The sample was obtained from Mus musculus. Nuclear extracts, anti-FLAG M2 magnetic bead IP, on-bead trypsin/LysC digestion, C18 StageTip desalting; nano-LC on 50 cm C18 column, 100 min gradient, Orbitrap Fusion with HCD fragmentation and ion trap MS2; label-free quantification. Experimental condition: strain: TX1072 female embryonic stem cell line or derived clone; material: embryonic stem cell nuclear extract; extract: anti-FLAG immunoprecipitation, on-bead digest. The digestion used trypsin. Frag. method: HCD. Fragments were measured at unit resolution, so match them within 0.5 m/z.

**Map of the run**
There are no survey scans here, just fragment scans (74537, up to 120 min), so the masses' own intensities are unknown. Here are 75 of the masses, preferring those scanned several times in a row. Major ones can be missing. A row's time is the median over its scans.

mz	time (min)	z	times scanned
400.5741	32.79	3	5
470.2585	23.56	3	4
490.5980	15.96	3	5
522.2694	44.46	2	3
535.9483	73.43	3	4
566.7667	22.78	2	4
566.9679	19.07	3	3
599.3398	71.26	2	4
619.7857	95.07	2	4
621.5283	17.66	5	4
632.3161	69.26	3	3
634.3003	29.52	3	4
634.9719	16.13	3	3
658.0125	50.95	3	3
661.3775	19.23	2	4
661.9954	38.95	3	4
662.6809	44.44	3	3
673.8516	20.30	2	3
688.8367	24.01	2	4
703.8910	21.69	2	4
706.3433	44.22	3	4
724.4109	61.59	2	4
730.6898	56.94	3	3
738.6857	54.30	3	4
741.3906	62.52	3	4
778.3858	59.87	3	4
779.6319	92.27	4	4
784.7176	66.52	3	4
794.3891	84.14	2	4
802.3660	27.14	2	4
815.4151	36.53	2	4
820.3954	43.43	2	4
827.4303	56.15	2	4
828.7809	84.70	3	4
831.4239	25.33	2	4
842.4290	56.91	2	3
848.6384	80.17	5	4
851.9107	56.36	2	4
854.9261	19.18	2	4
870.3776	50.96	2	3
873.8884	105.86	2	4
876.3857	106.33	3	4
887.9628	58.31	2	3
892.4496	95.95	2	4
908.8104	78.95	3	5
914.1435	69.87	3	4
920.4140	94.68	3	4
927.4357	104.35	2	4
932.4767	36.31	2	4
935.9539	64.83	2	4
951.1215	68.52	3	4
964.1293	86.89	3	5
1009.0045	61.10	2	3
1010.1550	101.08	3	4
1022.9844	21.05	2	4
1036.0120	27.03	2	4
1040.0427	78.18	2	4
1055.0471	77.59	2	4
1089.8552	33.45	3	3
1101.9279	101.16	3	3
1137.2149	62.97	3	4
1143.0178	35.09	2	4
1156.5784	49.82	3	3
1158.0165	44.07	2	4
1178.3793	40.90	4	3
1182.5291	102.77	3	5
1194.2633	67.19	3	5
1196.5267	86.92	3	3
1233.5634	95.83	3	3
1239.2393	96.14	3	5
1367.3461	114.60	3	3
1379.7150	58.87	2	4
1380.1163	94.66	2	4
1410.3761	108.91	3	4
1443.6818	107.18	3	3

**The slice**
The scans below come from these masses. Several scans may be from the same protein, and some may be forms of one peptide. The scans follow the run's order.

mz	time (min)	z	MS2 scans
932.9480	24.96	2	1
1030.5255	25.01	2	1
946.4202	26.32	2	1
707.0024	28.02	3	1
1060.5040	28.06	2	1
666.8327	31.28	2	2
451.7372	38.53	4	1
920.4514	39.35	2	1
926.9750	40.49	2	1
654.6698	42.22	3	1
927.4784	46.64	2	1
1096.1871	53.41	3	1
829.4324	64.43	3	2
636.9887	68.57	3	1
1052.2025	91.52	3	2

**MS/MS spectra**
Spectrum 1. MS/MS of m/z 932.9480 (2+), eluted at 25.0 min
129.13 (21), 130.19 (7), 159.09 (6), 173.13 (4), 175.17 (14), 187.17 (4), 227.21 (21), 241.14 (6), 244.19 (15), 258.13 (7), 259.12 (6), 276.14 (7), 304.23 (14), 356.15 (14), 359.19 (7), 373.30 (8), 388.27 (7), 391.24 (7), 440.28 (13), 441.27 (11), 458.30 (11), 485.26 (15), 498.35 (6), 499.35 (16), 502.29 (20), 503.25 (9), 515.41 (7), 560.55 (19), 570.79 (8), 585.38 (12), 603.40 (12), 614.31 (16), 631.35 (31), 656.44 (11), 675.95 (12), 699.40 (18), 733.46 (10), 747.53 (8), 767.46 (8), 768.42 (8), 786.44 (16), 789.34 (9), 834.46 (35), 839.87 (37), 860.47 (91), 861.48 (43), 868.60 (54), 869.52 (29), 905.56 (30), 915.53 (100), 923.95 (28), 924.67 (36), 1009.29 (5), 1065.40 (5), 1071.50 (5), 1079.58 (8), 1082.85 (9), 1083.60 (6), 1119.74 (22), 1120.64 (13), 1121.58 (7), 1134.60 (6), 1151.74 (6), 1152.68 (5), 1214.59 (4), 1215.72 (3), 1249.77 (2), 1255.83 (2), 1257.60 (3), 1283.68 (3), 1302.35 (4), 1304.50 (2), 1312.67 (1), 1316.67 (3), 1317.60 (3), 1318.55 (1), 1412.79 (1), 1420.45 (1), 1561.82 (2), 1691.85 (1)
Peptide: SVAKERDELWSMEER - secure
Protein: Centromere-associated protein E (Cenpe, Q6RT24)
Annotation: 175.17 y1; 187.17 b2; 241.14 b3-17; 258.13 b3; 304.23 y2; 458.30 b8^2+; 498.35 b5-17; 515.41 b5; 675.95 y10^2+; 768.42 b7-18; 786.44 b7; 839.87 y13^2+; 915.53 b8; 923.95 p-18^2+; 1079.58 y8; 1214.59 b10; 1215.72 b10 isotope; 1283.68 b11-18; 1561.82 b13

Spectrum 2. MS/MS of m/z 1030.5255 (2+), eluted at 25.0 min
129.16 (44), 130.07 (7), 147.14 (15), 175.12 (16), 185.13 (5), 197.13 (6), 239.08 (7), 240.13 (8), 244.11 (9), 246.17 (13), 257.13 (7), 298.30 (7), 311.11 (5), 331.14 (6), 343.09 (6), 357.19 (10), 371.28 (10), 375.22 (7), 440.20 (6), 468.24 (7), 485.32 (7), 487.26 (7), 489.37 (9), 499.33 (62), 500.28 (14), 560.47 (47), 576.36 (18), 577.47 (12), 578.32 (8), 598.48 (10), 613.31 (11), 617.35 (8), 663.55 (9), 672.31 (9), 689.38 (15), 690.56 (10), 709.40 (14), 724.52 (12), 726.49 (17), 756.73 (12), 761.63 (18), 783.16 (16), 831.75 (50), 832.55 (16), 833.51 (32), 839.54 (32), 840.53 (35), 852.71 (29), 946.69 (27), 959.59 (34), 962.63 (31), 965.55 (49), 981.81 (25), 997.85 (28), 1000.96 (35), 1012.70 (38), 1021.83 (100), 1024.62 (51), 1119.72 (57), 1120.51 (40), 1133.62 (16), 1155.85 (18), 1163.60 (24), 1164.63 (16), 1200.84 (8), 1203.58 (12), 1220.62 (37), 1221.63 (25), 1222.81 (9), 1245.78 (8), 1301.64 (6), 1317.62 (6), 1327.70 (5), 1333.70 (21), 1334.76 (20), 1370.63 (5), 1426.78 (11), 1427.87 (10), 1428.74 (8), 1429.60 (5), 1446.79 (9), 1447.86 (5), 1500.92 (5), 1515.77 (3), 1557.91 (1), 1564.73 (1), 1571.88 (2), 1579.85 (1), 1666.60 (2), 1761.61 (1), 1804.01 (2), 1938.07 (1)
Peptide: KQNNQLLSDNSQLSNEVK at M+1 - secure
Protein: Centromere-associated protein E (Cenpe, Q6RT24)
Annotation: 129.16 y1-18; 147.14 y1; 239.08 b2-18; 240.13 b2-17; 246.17 y2; 257.13 b2; 343.09 a3; 357.19 y3-18; 371.28 b3; 375.22 y3; 468.24 b4-17; 485.32 b4; 489.37 y4; 576.36 y5; 613.31 b5; 672.31 y6-17; 689.38 y6; 709.40 b6-17; 726.49 b6; 839.54 b7; 1024.62 b9-17; 1133.62 y10; 1155.85 b10; 1203.58 y11-17; 1220.62 y11; 1221.63 y11 isotope; 1333.70 y12; 1334.76 y12 isotope; 1370.63 b12; 1446.79 y13; 1447.86 y13 isotope; 1557.91 y14-17

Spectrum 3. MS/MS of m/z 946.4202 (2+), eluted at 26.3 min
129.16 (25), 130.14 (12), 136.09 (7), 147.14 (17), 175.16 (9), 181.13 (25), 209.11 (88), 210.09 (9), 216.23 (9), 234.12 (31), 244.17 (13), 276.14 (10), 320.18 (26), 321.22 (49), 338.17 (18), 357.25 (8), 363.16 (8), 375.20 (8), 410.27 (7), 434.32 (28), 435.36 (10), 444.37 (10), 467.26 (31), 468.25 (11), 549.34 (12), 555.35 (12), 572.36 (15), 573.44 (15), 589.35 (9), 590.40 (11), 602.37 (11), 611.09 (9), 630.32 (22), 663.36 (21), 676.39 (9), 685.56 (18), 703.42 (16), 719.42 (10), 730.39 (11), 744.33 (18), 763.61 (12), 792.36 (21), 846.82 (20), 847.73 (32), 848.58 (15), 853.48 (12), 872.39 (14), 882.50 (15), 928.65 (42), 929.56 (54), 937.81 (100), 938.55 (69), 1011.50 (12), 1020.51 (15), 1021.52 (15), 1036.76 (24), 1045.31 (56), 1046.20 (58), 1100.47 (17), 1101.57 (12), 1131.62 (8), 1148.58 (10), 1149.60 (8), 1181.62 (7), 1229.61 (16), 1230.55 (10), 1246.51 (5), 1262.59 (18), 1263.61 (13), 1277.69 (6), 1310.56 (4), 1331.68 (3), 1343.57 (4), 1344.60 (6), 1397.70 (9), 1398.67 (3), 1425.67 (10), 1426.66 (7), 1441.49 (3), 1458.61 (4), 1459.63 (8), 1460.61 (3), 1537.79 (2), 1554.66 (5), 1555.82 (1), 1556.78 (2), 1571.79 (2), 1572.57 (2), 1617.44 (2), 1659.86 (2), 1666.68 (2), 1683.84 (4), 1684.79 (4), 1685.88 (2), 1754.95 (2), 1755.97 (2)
Peptide: HAEEYNQDLENDLSSK - secure
Protein: Centromere-associated protein E (Cenpe, Q6RT24)
Annotation: 129.16 y1-18; 136.09 imm. Y; 147.14 y1; 181.13 a2; 209.11 b2; 216.23 y2-18; 234.12 y2; 320.18 b3-18; 321.22 y3; 338.17 b3; 434.32 y4; 435.36 y4 isotope; 444.37 y8-18^2+; 467.26 b4; 468.25 b4 isotope; 549.34 y5; 602.37 a5; 630.32 b5; 663.36 y6; 744.33 b6; 792.36 y7; 872.39 b7; 937.81 p-18^2+; 1020.51 y9; 1100.47 b9; 1101.57 b9 isotope; 1131.62 y10-17; 1148.58 y10; 1149.60 y10 isotope; 1229.61 b10; 1230.55 b10 isotope; 1262.59 y11; 1263.61 y11 isotope; 1343.57 b11; 1425.67 y12; 1426.66 y12 isotope; 1441.49 b12-17; 1458.61 b12; 1537.79 y13-17; 1571.79 b13; 1666.68 y14-17; 1683.84 y14; 1684.79 y14 isotope; 1754.95 y15; 1755.97 y15 isotope

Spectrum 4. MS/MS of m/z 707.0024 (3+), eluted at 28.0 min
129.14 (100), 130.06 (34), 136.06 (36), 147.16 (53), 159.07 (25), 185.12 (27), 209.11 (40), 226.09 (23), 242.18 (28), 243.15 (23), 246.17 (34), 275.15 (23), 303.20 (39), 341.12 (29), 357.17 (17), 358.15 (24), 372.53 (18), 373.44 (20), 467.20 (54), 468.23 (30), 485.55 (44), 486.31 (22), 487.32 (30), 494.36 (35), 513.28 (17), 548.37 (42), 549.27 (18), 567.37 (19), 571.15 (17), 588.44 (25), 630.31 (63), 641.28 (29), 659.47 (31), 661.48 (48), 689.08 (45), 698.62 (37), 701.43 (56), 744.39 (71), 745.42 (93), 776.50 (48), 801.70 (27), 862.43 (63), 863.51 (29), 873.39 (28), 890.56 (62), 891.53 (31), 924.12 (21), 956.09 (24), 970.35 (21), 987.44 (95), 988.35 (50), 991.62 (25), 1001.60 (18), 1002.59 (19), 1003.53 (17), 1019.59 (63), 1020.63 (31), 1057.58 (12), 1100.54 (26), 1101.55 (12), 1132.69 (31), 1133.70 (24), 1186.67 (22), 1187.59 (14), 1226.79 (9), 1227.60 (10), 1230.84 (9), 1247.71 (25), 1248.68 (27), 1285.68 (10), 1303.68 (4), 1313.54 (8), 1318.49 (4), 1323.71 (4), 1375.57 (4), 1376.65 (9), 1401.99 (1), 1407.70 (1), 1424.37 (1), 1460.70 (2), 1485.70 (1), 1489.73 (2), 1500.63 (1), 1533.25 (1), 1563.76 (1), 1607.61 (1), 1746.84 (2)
Relative to scan 3, the neutral mass is about 227.16 Da heavier. The peaks in common include that scan's b2, b4, b5, b6, b9 and y1. Shifted by that mass: scan 3's y3 to 548.37 (y5 here), y4 to 661.48 (y6 here), y5 to 776.50 (y7 here), y6 to 890.56 (y8 here), y7 to 1019.59 (y9 here).
Peptide: HAEEYNQDLENDLSSKVK - secure
Protein: Centromere-associated protein E (Cenpe, Q6RT24)
Annotation: 129.14 y1-18; 136.06 imm. Y; 147.16 y1; 209.11 b2; 246.17 y2; 467.20 b4; 494.36 b8^2+; 548.37 y5; 549.27 y5 isotope; 630.31 b5; 661.48 y6; 701.43 p-18^3+; 744.39 b6; 745.42 y13^2+; 776.50 y7; 873.39 b15^2+; 890.56 y8; 956.09 y16^2+; 970.35 b8-17; 987.44 b8; 988.35 b8 isotope; 991.62 y17^2+; 1001.60 y9-18; 1002.59 y9-17; 1019.59 y9; 1020.63 y9 isotope; 1100.54 b9; 1101.55 b9 isotope; 1132.69 y10; 1133.70 y10 isotope; 1247.71 y11; 1375.57 y12; 1489.73 y13

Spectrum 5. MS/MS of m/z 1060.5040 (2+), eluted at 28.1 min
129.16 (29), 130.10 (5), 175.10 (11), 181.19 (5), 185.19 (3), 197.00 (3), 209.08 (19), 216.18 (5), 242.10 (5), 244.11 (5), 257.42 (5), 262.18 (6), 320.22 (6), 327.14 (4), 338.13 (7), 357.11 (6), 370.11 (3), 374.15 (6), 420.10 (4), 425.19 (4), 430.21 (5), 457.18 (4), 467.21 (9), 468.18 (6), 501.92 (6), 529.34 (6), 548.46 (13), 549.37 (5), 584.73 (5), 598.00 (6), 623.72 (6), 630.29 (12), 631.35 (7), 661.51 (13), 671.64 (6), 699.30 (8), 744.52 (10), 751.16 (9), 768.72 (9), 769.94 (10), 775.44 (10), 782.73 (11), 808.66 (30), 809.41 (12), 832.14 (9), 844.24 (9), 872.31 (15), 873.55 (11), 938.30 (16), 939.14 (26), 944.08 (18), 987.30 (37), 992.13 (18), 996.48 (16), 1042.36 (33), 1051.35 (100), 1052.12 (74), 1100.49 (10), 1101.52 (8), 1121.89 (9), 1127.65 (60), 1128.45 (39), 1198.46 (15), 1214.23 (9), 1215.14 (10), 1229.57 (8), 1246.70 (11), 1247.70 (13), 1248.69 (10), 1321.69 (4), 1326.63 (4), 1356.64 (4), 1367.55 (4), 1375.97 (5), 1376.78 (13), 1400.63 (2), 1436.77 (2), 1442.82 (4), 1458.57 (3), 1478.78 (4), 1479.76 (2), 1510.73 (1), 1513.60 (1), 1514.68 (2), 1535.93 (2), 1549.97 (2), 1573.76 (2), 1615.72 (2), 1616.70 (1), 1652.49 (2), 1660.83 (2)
Peptide: HAEEYNQDLENDLSSKVK at M+1 - secure
Protein: Centromere-associated protein E (Cenpe, Q6RT24)
Annotation: 129.16 y1-18; 181.19 a2; 209.08 b2; 320.22 b3-18; 338.13 b3; 374.15 y3; 467.21 b4; 548.46 y5; 549.37 y5 isotope; 630.29 b5; 661.51 y6; 744.52 b6; 844.24 a7; 872.31 b7; 987.30 b8; 1051.35 p-18^2+; 1100.49 b9; 1101.52 b9 isotope; 1229.57 b10; 1247.70 y11; 1248.69 y11 isotope; 1326.63 b11-17; 1458.57 b12

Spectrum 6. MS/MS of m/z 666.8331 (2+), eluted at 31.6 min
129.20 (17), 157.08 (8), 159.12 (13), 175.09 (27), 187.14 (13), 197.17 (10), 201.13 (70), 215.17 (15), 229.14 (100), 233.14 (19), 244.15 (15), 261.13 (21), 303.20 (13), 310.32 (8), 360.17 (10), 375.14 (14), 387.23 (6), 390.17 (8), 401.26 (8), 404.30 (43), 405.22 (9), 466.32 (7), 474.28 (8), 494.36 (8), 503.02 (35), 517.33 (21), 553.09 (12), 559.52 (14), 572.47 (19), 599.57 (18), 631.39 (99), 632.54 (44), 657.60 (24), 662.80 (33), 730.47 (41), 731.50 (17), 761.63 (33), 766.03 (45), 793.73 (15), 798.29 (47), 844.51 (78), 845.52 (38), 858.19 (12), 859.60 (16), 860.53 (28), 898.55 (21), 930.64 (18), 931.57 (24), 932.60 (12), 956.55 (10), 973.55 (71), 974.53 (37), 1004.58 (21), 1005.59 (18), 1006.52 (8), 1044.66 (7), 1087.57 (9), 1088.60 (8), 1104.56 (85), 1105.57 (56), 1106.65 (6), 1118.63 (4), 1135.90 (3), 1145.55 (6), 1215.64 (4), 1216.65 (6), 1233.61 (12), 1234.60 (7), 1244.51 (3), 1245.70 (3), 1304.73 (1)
Peptide: VEMENVNLTQR - secure
Protein: Centromere-associated protein E (Cenpe, Q6RT24)
Annotation: 157.08 y1-18; 175.09 y1; 201.13 a2; 229.14 b2; 303.20 y2; 360.17 b3; 387.23 y3-17; 404.30 y3; 405.22 y3 isotope; 517.33 y4; 553.09 y9^2+; 631.39 y5; 632.54 y5 isotope; 730.47 y6; 731.50 y6 isotope; 798.29 b7-18; 844.51 y7; 845.52 y7 isotope; 956.55 y8-17; 973.55 y8; 974.53 y8 isotope; 1087.57 y9-17; 1088.60 y9-17 isotope; 1104.56 y9; 1105.57 y9 isotope; 1215.64 y10-18; 1216.65 y10-17; 1233.61 y10; 1234.60 y10 isotope

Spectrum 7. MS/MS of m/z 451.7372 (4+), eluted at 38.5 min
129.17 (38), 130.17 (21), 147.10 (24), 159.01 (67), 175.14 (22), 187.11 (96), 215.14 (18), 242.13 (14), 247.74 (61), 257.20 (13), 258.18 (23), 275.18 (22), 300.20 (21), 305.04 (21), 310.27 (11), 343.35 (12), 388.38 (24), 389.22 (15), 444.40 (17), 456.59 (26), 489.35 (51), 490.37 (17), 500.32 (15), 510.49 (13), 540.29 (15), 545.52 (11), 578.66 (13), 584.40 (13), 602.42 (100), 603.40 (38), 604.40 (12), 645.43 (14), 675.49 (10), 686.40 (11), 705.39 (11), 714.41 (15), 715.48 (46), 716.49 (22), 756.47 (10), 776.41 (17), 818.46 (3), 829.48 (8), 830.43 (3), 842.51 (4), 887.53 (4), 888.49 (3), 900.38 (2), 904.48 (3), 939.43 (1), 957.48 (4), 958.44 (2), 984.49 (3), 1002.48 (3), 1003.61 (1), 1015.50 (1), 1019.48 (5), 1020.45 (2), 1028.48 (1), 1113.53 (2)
Peptide: ADLRETVDQMEQLKK - secure
Protein: Centromere-associated protein E (Cenpe, Q6RT24)
Annotation: 129.17 y1-18; 147.10 y1; 159.01 a2; 187.11 b2; 257.20 y2-18; 258.18 y2-17; 275.18 y2; 300.20 b3; 388.38 y3; 510.49 y8^2+; 540.29 y13^3+; 578.66 y14^3+; 645.43 y5; 686.40 b6; 756.47 b13-18^2+; 776.41 y6; 829.48 b14^2+; 887.53 y7-17; 888.49 y7-17 isotope; 900.38 b8; 904.48 y7; 1002.48 y8-17; 1003.61 y8-17 isotope; 1019.48 y8; 1020.45 y8 isotope; 1028.48 b9

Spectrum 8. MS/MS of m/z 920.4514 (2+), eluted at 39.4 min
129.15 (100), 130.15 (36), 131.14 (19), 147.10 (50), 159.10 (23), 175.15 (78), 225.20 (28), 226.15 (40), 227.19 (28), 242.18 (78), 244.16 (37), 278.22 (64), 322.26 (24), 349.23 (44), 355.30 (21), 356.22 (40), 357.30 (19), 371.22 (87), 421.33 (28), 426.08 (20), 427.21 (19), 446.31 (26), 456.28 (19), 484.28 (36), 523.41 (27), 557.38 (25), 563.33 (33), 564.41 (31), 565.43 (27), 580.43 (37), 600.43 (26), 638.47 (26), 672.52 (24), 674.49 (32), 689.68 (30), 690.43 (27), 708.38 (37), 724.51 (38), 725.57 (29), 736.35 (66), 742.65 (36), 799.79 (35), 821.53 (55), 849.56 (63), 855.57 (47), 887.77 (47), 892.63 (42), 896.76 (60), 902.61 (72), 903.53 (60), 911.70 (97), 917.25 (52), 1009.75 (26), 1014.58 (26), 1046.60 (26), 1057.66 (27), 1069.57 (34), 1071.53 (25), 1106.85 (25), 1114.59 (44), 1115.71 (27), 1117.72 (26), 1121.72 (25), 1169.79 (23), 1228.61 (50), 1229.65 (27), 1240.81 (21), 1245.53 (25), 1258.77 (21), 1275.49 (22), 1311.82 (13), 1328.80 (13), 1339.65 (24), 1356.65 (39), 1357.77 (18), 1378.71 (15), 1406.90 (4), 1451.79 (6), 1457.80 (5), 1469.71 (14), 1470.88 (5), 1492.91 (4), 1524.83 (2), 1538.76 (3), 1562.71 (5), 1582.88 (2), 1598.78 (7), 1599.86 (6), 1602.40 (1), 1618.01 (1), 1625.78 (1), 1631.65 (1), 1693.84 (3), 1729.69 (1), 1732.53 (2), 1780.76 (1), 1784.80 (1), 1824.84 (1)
Peptide: LQELQNKEYECLAMK - secure
Protein: Centromere-associated protein E (Cenpe, Q6RT24)
Annotation: 129.15 y1-18; 147.10 y1; 225.20 b2-17; 242.18 b2; 278.22 y2; 349.23 y3; 371.22 b3; 456.28 a4; 484.28 b4; 638.47 b10^2+; 708.38 b6-18; 799.79 y13^2+; 911.70 p-18^2+; 1114.59 y9; 1115.71 y9 isotope; 1228.61 y10; 1229.65 y10 isotope; 1339.65 y11-17; 1356.65 y11; 1357.77 y11 isotope; 1378.71 b11; 1451.79 y12-18; 1469.71 y12; 1470.88 y12 isotope; 1562.71 b13; 1598.78 y13; 1599.86 y13 isotope; 1693.84 b14

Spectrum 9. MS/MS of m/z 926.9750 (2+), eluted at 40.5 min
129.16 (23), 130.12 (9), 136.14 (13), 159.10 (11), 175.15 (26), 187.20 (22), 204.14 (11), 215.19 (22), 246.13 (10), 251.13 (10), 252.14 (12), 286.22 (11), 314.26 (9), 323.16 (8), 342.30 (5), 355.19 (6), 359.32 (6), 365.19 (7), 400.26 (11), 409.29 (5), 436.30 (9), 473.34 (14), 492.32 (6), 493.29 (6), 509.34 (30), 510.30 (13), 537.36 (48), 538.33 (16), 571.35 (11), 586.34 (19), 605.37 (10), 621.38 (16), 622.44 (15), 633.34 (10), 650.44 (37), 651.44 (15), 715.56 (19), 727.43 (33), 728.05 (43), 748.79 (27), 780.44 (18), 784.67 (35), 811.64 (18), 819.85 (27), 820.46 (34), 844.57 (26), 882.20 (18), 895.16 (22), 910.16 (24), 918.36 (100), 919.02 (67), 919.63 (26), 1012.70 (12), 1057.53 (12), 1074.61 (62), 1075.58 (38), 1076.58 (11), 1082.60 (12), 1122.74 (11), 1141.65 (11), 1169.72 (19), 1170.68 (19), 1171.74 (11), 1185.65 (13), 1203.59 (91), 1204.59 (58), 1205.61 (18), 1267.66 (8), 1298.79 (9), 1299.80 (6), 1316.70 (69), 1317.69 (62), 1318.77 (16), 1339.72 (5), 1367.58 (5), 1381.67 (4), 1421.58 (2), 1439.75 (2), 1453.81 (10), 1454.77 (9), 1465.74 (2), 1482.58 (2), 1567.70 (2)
Peptide: TLANHLETEEELNLAR - secure
Protein: Centromere-associated protein E (Cenpe, Q6RT24)
Annotation: 175.15 y1; 187.20 a2; 215.19 b2; 246.13 y2; 286.22 b3; 342.30 y3-17; 359.32 y3; 400.26 b4; 473.34 y4; 509.34 a5; 537.36 b5; 538.33 b5 isotope; 586.34 y5; 633.34 b6-17; 650.44 b6; 651.44 b6 isotope; 715.56 y6; 727.43 y12^2+; 784.67 y13^2+; 844.57 y7; 918.36 p-18^2+; 1057.53 y9-17; 1074.61 y9; 1075.58 y9 isotope; 1185.65 y10-18; 1203.59 y10; 1204.59 y10 isotope; 1267.66 b11; 1316.70 y11; 1317.69 y11 isotope; 1453.81 y12; 1454.77 y12 isotope

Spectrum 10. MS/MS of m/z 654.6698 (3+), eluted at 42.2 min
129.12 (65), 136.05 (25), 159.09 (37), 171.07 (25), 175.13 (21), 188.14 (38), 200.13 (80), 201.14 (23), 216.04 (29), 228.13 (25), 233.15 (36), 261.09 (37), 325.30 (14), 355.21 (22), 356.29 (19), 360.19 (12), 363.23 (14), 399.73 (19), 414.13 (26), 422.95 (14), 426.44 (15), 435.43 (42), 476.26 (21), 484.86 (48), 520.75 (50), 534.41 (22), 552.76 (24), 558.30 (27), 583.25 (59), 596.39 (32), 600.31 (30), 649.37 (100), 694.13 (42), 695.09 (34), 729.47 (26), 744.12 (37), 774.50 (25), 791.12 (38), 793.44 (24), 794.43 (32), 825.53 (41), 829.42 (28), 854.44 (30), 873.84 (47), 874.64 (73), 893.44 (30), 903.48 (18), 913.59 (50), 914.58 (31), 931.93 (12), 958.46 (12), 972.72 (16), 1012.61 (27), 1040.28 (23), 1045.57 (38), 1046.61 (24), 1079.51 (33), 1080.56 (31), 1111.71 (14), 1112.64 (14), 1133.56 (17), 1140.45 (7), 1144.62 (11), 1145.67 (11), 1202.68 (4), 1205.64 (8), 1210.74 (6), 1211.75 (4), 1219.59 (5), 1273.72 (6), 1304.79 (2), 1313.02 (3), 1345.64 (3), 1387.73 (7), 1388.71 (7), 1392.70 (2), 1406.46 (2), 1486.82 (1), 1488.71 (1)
Peptide: NTPYVNEVSNDEALLKR - secure
Protein: Centromere-associated protein E (Cenpe, Q6RT24)
Annotation: 136.05 imm. Y; 175.13 y1; 188.14 a2; 216.04 b2; 422.95 y7^2+; 476.26 b4; 558.30 b5-17; 583.25 y15^3+; 600.31 y5; 694.13 y12^2+; 729.47 y6; 744.12 y13^2+; 825.53 y14^2+; 873.84 y15^2+; 958.46 y8; 1045.57 y9; 1046.61 y9 isotope; 1144.62 y10; 1273.72 y11; 1345.64 b12-17; 1387.73 y12; 1388.71 y12 isotope; 1486.82 y13

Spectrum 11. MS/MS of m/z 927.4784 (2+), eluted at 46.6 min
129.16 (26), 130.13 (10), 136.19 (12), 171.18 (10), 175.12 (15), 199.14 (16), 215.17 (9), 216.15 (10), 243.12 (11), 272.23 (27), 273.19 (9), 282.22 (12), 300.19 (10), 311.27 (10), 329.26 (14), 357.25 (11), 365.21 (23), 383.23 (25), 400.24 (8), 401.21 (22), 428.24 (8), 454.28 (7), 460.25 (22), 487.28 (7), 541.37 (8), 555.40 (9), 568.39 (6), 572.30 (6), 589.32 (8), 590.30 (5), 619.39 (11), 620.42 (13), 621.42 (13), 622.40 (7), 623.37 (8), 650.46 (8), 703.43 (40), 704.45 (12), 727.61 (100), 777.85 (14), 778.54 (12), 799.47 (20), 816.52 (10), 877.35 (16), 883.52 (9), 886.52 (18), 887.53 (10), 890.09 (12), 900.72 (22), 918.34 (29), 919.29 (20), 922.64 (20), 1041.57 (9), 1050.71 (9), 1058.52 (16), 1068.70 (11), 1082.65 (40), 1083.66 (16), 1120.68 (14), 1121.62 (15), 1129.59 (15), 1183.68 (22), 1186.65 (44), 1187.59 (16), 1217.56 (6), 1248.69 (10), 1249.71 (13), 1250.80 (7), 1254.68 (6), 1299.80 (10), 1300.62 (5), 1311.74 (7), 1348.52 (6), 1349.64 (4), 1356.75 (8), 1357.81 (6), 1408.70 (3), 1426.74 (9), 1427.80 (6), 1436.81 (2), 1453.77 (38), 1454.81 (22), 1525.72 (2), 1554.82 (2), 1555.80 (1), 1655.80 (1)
Peptide: TPTTPGLGAQNLPNGYPR - secure
Protein: Fibroblast growth factor receptor substrate 2 (Frs2, Q8C180)
Annotation: 136.19 imm. Y; 171.18 a2; 175.12 y1; 199.14 b2; 272.23 y2 or a3; 282.22 b3-18; 300.19 b3; 383.23 b4-18; 401.21 b4; 555.40 b6; 589.32 y5-17; 703.43 y6; 704.45 y6 isotope; 727.61 y14^2+; 777.85 y15^2+; 799.47 y7-17; 816.52 y7; 918.34 p-18^2+; 1041.57 y9-17; 1058.52 y9; 1129.59 y10; 1186.65 y11; 1187.59 y11 isotope; 1248.69 b13; 1299.80 y12; 1300.62 y12 isotope; 1356.75 y13; 1357.81 y13 isotope; 1436.81 y14-17; 1453.77 y14; 1454.81 y14 isotope; 1655.80 y16

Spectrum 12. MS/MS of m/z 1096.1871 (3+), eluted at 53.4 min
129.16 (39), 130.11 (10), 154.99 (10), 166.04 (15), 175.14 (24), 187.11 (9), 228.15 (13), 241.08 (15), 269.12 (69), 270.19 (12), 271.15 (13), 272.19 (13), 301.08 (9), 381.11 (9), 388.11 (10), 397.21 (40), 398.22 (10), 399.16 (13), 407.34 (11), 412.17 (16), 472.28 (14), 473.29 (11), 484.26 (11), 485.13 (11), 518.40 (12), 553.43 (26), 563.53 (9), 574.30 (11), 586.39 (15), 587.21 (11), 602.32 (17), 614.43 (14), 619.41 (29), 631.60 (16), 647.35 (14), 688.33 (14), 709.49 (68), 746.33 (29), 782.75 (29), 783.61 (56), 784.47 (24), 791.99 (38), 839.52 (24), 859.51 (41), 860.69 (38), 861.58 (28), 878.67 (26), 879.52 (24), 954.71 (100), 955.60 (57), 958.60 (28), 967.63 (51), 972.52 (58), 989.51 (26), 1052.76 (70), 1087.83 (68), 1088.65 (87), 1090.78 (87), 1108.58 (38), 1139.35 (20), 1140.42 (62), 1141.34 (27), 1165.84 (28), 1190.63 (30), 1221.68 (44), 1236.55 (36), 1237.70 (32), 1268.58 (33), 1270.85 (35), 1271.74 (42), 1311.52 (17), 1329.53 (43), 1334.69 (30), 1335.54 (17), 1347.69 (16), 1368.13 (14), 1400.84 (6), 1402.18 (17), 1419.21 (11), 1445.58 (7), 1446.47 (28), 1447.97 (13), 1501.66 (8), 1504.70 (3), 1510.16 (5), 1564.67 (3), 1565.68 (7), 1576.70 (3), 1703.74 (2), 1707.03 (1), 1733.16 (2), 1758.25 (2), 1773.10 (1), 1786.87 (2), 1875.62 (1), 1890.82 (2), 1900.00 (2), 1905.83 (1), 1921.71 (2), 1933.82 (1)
Peptide: MHQSFDFDGGIASSKLPGQEGVHIQPMSER at M+1 - probable
Protein: Prickle-like protein 2 (Prickle2, Q80Y24)
Annotation: 175.14 y1; 241.08 a2; 269.12 b2; 397.21 b3; 398.22 b3 isotope; 484.26 b4; 602.32 y5-17; 619.41 y5; 746.33 b6; 839.52 y15^2+; 1270.85 y24^2+; 1402.18 y26^2+; 1445.58 y27^2+; 1564.67 y14

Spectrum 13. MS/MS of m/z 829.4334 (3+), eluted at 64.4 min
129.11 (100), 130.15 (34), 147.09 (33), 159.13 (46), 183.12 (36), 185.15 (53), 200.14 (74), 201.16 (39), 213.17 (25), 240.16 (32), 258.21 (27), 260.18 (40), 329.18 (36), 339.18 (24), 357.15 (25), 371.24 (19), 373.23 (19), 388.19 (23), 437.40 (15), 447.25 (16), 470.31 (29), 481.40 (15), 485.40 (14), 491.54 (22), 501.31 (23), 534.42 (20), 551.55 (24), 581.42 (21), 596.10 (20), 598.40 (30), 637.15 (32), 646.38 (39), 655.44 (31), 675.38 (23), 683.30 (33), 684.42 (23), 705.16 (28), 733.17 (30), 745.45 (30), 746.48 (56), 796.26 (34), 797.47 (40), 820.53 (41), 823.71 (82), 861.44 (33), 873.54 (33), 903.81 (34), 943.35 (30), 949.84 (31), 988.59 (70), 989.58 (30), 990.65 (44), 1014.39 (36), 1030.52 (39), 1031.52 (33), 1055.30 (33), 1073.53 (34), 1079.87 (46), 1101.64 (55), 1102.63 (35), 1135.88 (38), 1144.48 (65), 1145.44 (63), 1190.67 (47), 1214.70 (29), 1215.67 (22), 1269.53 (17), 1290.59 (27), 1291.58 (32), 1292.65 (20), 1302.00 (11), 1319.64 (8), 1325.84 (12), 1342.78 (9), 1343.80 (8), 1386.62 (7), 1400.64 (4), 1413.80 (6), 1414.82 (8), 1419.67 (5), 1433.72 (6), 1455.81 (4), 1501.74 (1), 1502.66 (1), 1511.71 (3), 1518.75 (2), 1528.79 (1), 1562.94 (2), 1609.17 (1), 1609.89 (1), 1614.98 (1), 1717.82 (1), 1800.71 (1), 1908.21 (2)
Peptide: AQEMEKDQLAQLLDEKDLLQK - secure
Protein: Centromere-associated protein E (Cenpe, Q6RT24)
Annotation: 129.11 y1-18; 147.09 y1; 183.12 b2-17; 200.14 b2; 258.21 y2-17; 329.18 b3; 371.24 y3-17; 373.23 y6^2+; 388.19 y3; 437.40 y7^2+; 501.31 y4; 551.55 y9^2+; 598.40 y5-18; 637.15 b11^2+; 823.71 p-18^3+; 873.54 y7; 949.84 y16^2+; 988.59 y8; 989.58 y8 isotope; 1014.39 y17^2+; 1073.53 b9; 1079.87 y18^2+; 1101.64 y9; 1102.63 y9 isotope; 1144.48 b10 or y19^2+; 1214.70 y10; 1215.67 y10 isotope; 1325.84 y11-17; 1342.78 y11; 1343.80 y11 isotope; 1413.80 y12

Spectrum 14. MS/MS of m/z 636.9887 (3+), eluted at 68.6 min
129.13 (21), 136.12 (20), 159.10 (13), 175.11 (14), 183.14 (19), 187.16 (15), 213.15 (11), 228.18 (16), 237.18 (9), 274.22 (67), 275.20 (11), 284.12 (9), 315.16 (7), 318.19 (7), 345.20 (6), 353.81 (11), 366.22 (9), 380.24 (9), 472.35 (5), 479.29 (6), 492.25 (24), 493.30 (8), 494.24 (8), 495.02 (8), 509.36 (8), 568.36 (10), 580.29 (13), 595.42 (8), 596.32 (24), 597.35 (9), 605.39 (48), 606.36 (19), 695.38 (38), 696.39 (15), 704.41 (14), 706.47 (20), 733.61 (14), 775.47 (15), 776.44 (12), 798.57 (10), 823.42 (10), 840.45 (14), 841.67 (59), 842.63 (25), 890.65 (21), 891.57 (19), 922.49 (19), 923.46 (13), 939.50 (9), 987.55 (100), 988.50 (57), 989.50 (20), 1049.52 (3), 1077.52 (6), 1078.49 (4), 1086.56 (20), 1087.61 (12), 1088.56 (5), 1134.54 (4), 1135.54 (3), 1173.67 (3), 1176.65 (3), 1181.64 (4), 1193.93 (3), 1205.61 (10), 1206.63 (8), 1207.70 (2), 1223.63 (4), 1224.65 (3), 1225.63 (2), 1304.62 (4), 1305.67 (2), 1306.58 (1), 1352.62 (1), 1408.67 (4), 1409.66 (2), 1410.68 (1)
Peptide: GAVSELEHVPDAVLCDVR - secure
Protein: F-box/WD repeat-containing protein 8 (Fbxw8, Q8BIA4)
Annotation: 129.13 b2; 175.11 y1; 228.18 b3; 274.22 y2; 315.16 b4; 492.25 y4; 493.30 y4 isotope; 605.39 y5; 606.36 y5 isotope; 704.41 y6; 733.61 y13^2+; 775.47 y7; 823.42 b8; 841.67 y15^2+; 922.49 b9; 923.46 b9 isotope; 987.55 y9; 988.50 y9 isotope; 1086.56 y10; 1087.61 y10 isotope; 1134.54 b11; 1135.54 b11 isotope; 1205.61 b12; 1223.63 y11; 1224.65 y11 isotope; 1304.62 b13; 1305.67 b13 isotope; 1352.62 y12

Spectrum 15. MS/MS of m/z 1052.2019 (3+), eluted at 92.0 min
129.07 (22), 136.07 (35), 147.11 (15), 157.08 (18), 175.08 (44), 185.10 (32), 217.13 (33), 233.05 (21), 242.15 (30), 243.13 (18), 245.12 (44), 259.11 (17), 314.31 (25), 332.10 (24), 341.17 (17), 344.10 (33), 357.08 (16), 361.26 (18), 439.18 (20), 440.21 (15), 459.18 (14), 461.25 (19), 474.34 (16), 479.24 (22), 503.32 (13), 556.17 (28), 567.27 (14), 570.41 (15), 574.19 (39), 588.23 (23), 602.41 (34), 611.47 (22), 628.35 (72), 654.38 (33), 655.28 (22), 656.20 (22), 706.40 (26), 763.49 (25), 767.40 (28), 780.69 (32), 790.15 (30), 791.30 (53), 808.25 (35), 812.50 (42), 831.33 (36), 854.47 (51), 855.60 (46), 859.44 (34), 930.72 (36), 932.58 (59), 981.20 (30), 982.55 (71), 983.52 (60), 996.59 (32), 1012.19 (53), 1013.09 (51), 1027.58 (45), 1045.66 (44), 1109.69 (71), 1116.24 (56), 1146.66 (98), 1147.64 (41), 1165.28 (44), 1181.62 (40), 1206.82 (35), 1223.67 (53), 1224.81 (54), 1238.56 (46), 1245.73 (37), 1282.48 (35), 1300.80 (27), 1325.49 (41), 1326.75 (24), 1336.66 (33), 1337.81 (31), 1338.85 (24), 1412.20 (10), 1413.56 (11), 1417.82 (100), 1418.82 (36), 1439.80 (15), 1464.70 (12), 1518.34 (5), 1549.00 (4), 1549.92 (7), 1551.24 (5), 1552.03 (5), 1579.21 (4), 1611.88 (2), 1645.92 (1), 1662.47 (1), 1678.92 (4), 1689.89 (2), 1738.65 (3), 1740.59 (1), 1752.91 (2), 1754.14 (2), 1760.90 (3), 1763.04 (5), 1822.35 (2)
Peptide: EMAFIQEVEKQNELQIQIQSLSQTYR at M+1 - favoured or EMAFIQEVEKQN(+0.98)ELQIQIQSLSQTYR - outside chance
Protein: Centromere-associated protein E (Cenpe, Q6RT24), if the peptide is right
Annotation, assuming the first: 136.07 imm. Y; 157.08 y1-18; 175.08 y1; 233.05 a2; 332.10 b3; 439.18 y3; 461.25 b4-18; 479.24 b4; 567.27 y4; 654.38 y5; 767.40 y6; 812.50 y20^3+; 854.47 y7; 982.55 y8; 1223.67 y10; 1336.66 y11; 1337.81 y11 isotope; 1412.20 y23^2+; 1464.70 y12; 1689.89 b14

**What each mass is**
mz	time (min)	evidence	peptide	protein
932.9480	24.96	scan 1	SVAKERDELWSMEER	Cenpe
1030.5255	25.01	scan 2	KQNNQLLSDNSQLSNEVK at M+1	Cenpe
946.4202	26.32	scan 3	HAEEYNQDLENDLSSK	Cenpe
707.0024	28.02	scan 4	HAEEYNQDLENDLSSKVK	Cenpe
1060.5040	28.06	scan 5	HAEEYNQDLENDLSSKVK at M+1	Cenpe
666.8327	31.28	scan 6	VEMENVNLTQR	Cenpe
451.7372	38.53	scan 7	ADLRETVDQMEQLKK	Cenpe
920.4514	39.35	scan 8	LQELQNKEYECLAMK	Cenpe
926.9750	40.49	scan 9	TLANHLETEEELNLAR	Cenpe
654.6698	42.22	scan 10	NTPYVNEVSNDEALLKR	Cenpe
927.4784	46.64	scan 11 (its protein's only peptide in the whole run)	TPTTPGLGAQNLPNGYPR	Frs2 (rests on one peptide)
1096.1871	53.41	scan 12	MHQSFDFDGGIASSKLPGQEGVHIQPMSER at M+1	Prickle2
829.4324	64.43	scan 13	AQEMEKDQLAQLLDEKDLLQK	Cenpe
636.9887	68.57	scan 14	GAVSELEHVPDAVLCDVR	Fbxw8
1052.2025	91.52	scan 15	EMAFIQEVEKQNELQIQIQSLSQTYR at M+1 (uncertain)	Cenpe, if the peptide is right

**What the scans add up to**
- Scans 1, 2, 3, 4, 5, 6, 7, 8, 9, 10 and 13: 10 peptides of Centromere-associated protein E (Cenpe, Q6RT24). These scans cover residues 331-347, 368-388, 568-585, 1369-1384, 1521-1535, 1564-1574, 1584-1598, 1685-1699 and 2343-2360 of its 2474 residues. Scan 15 may belong here too.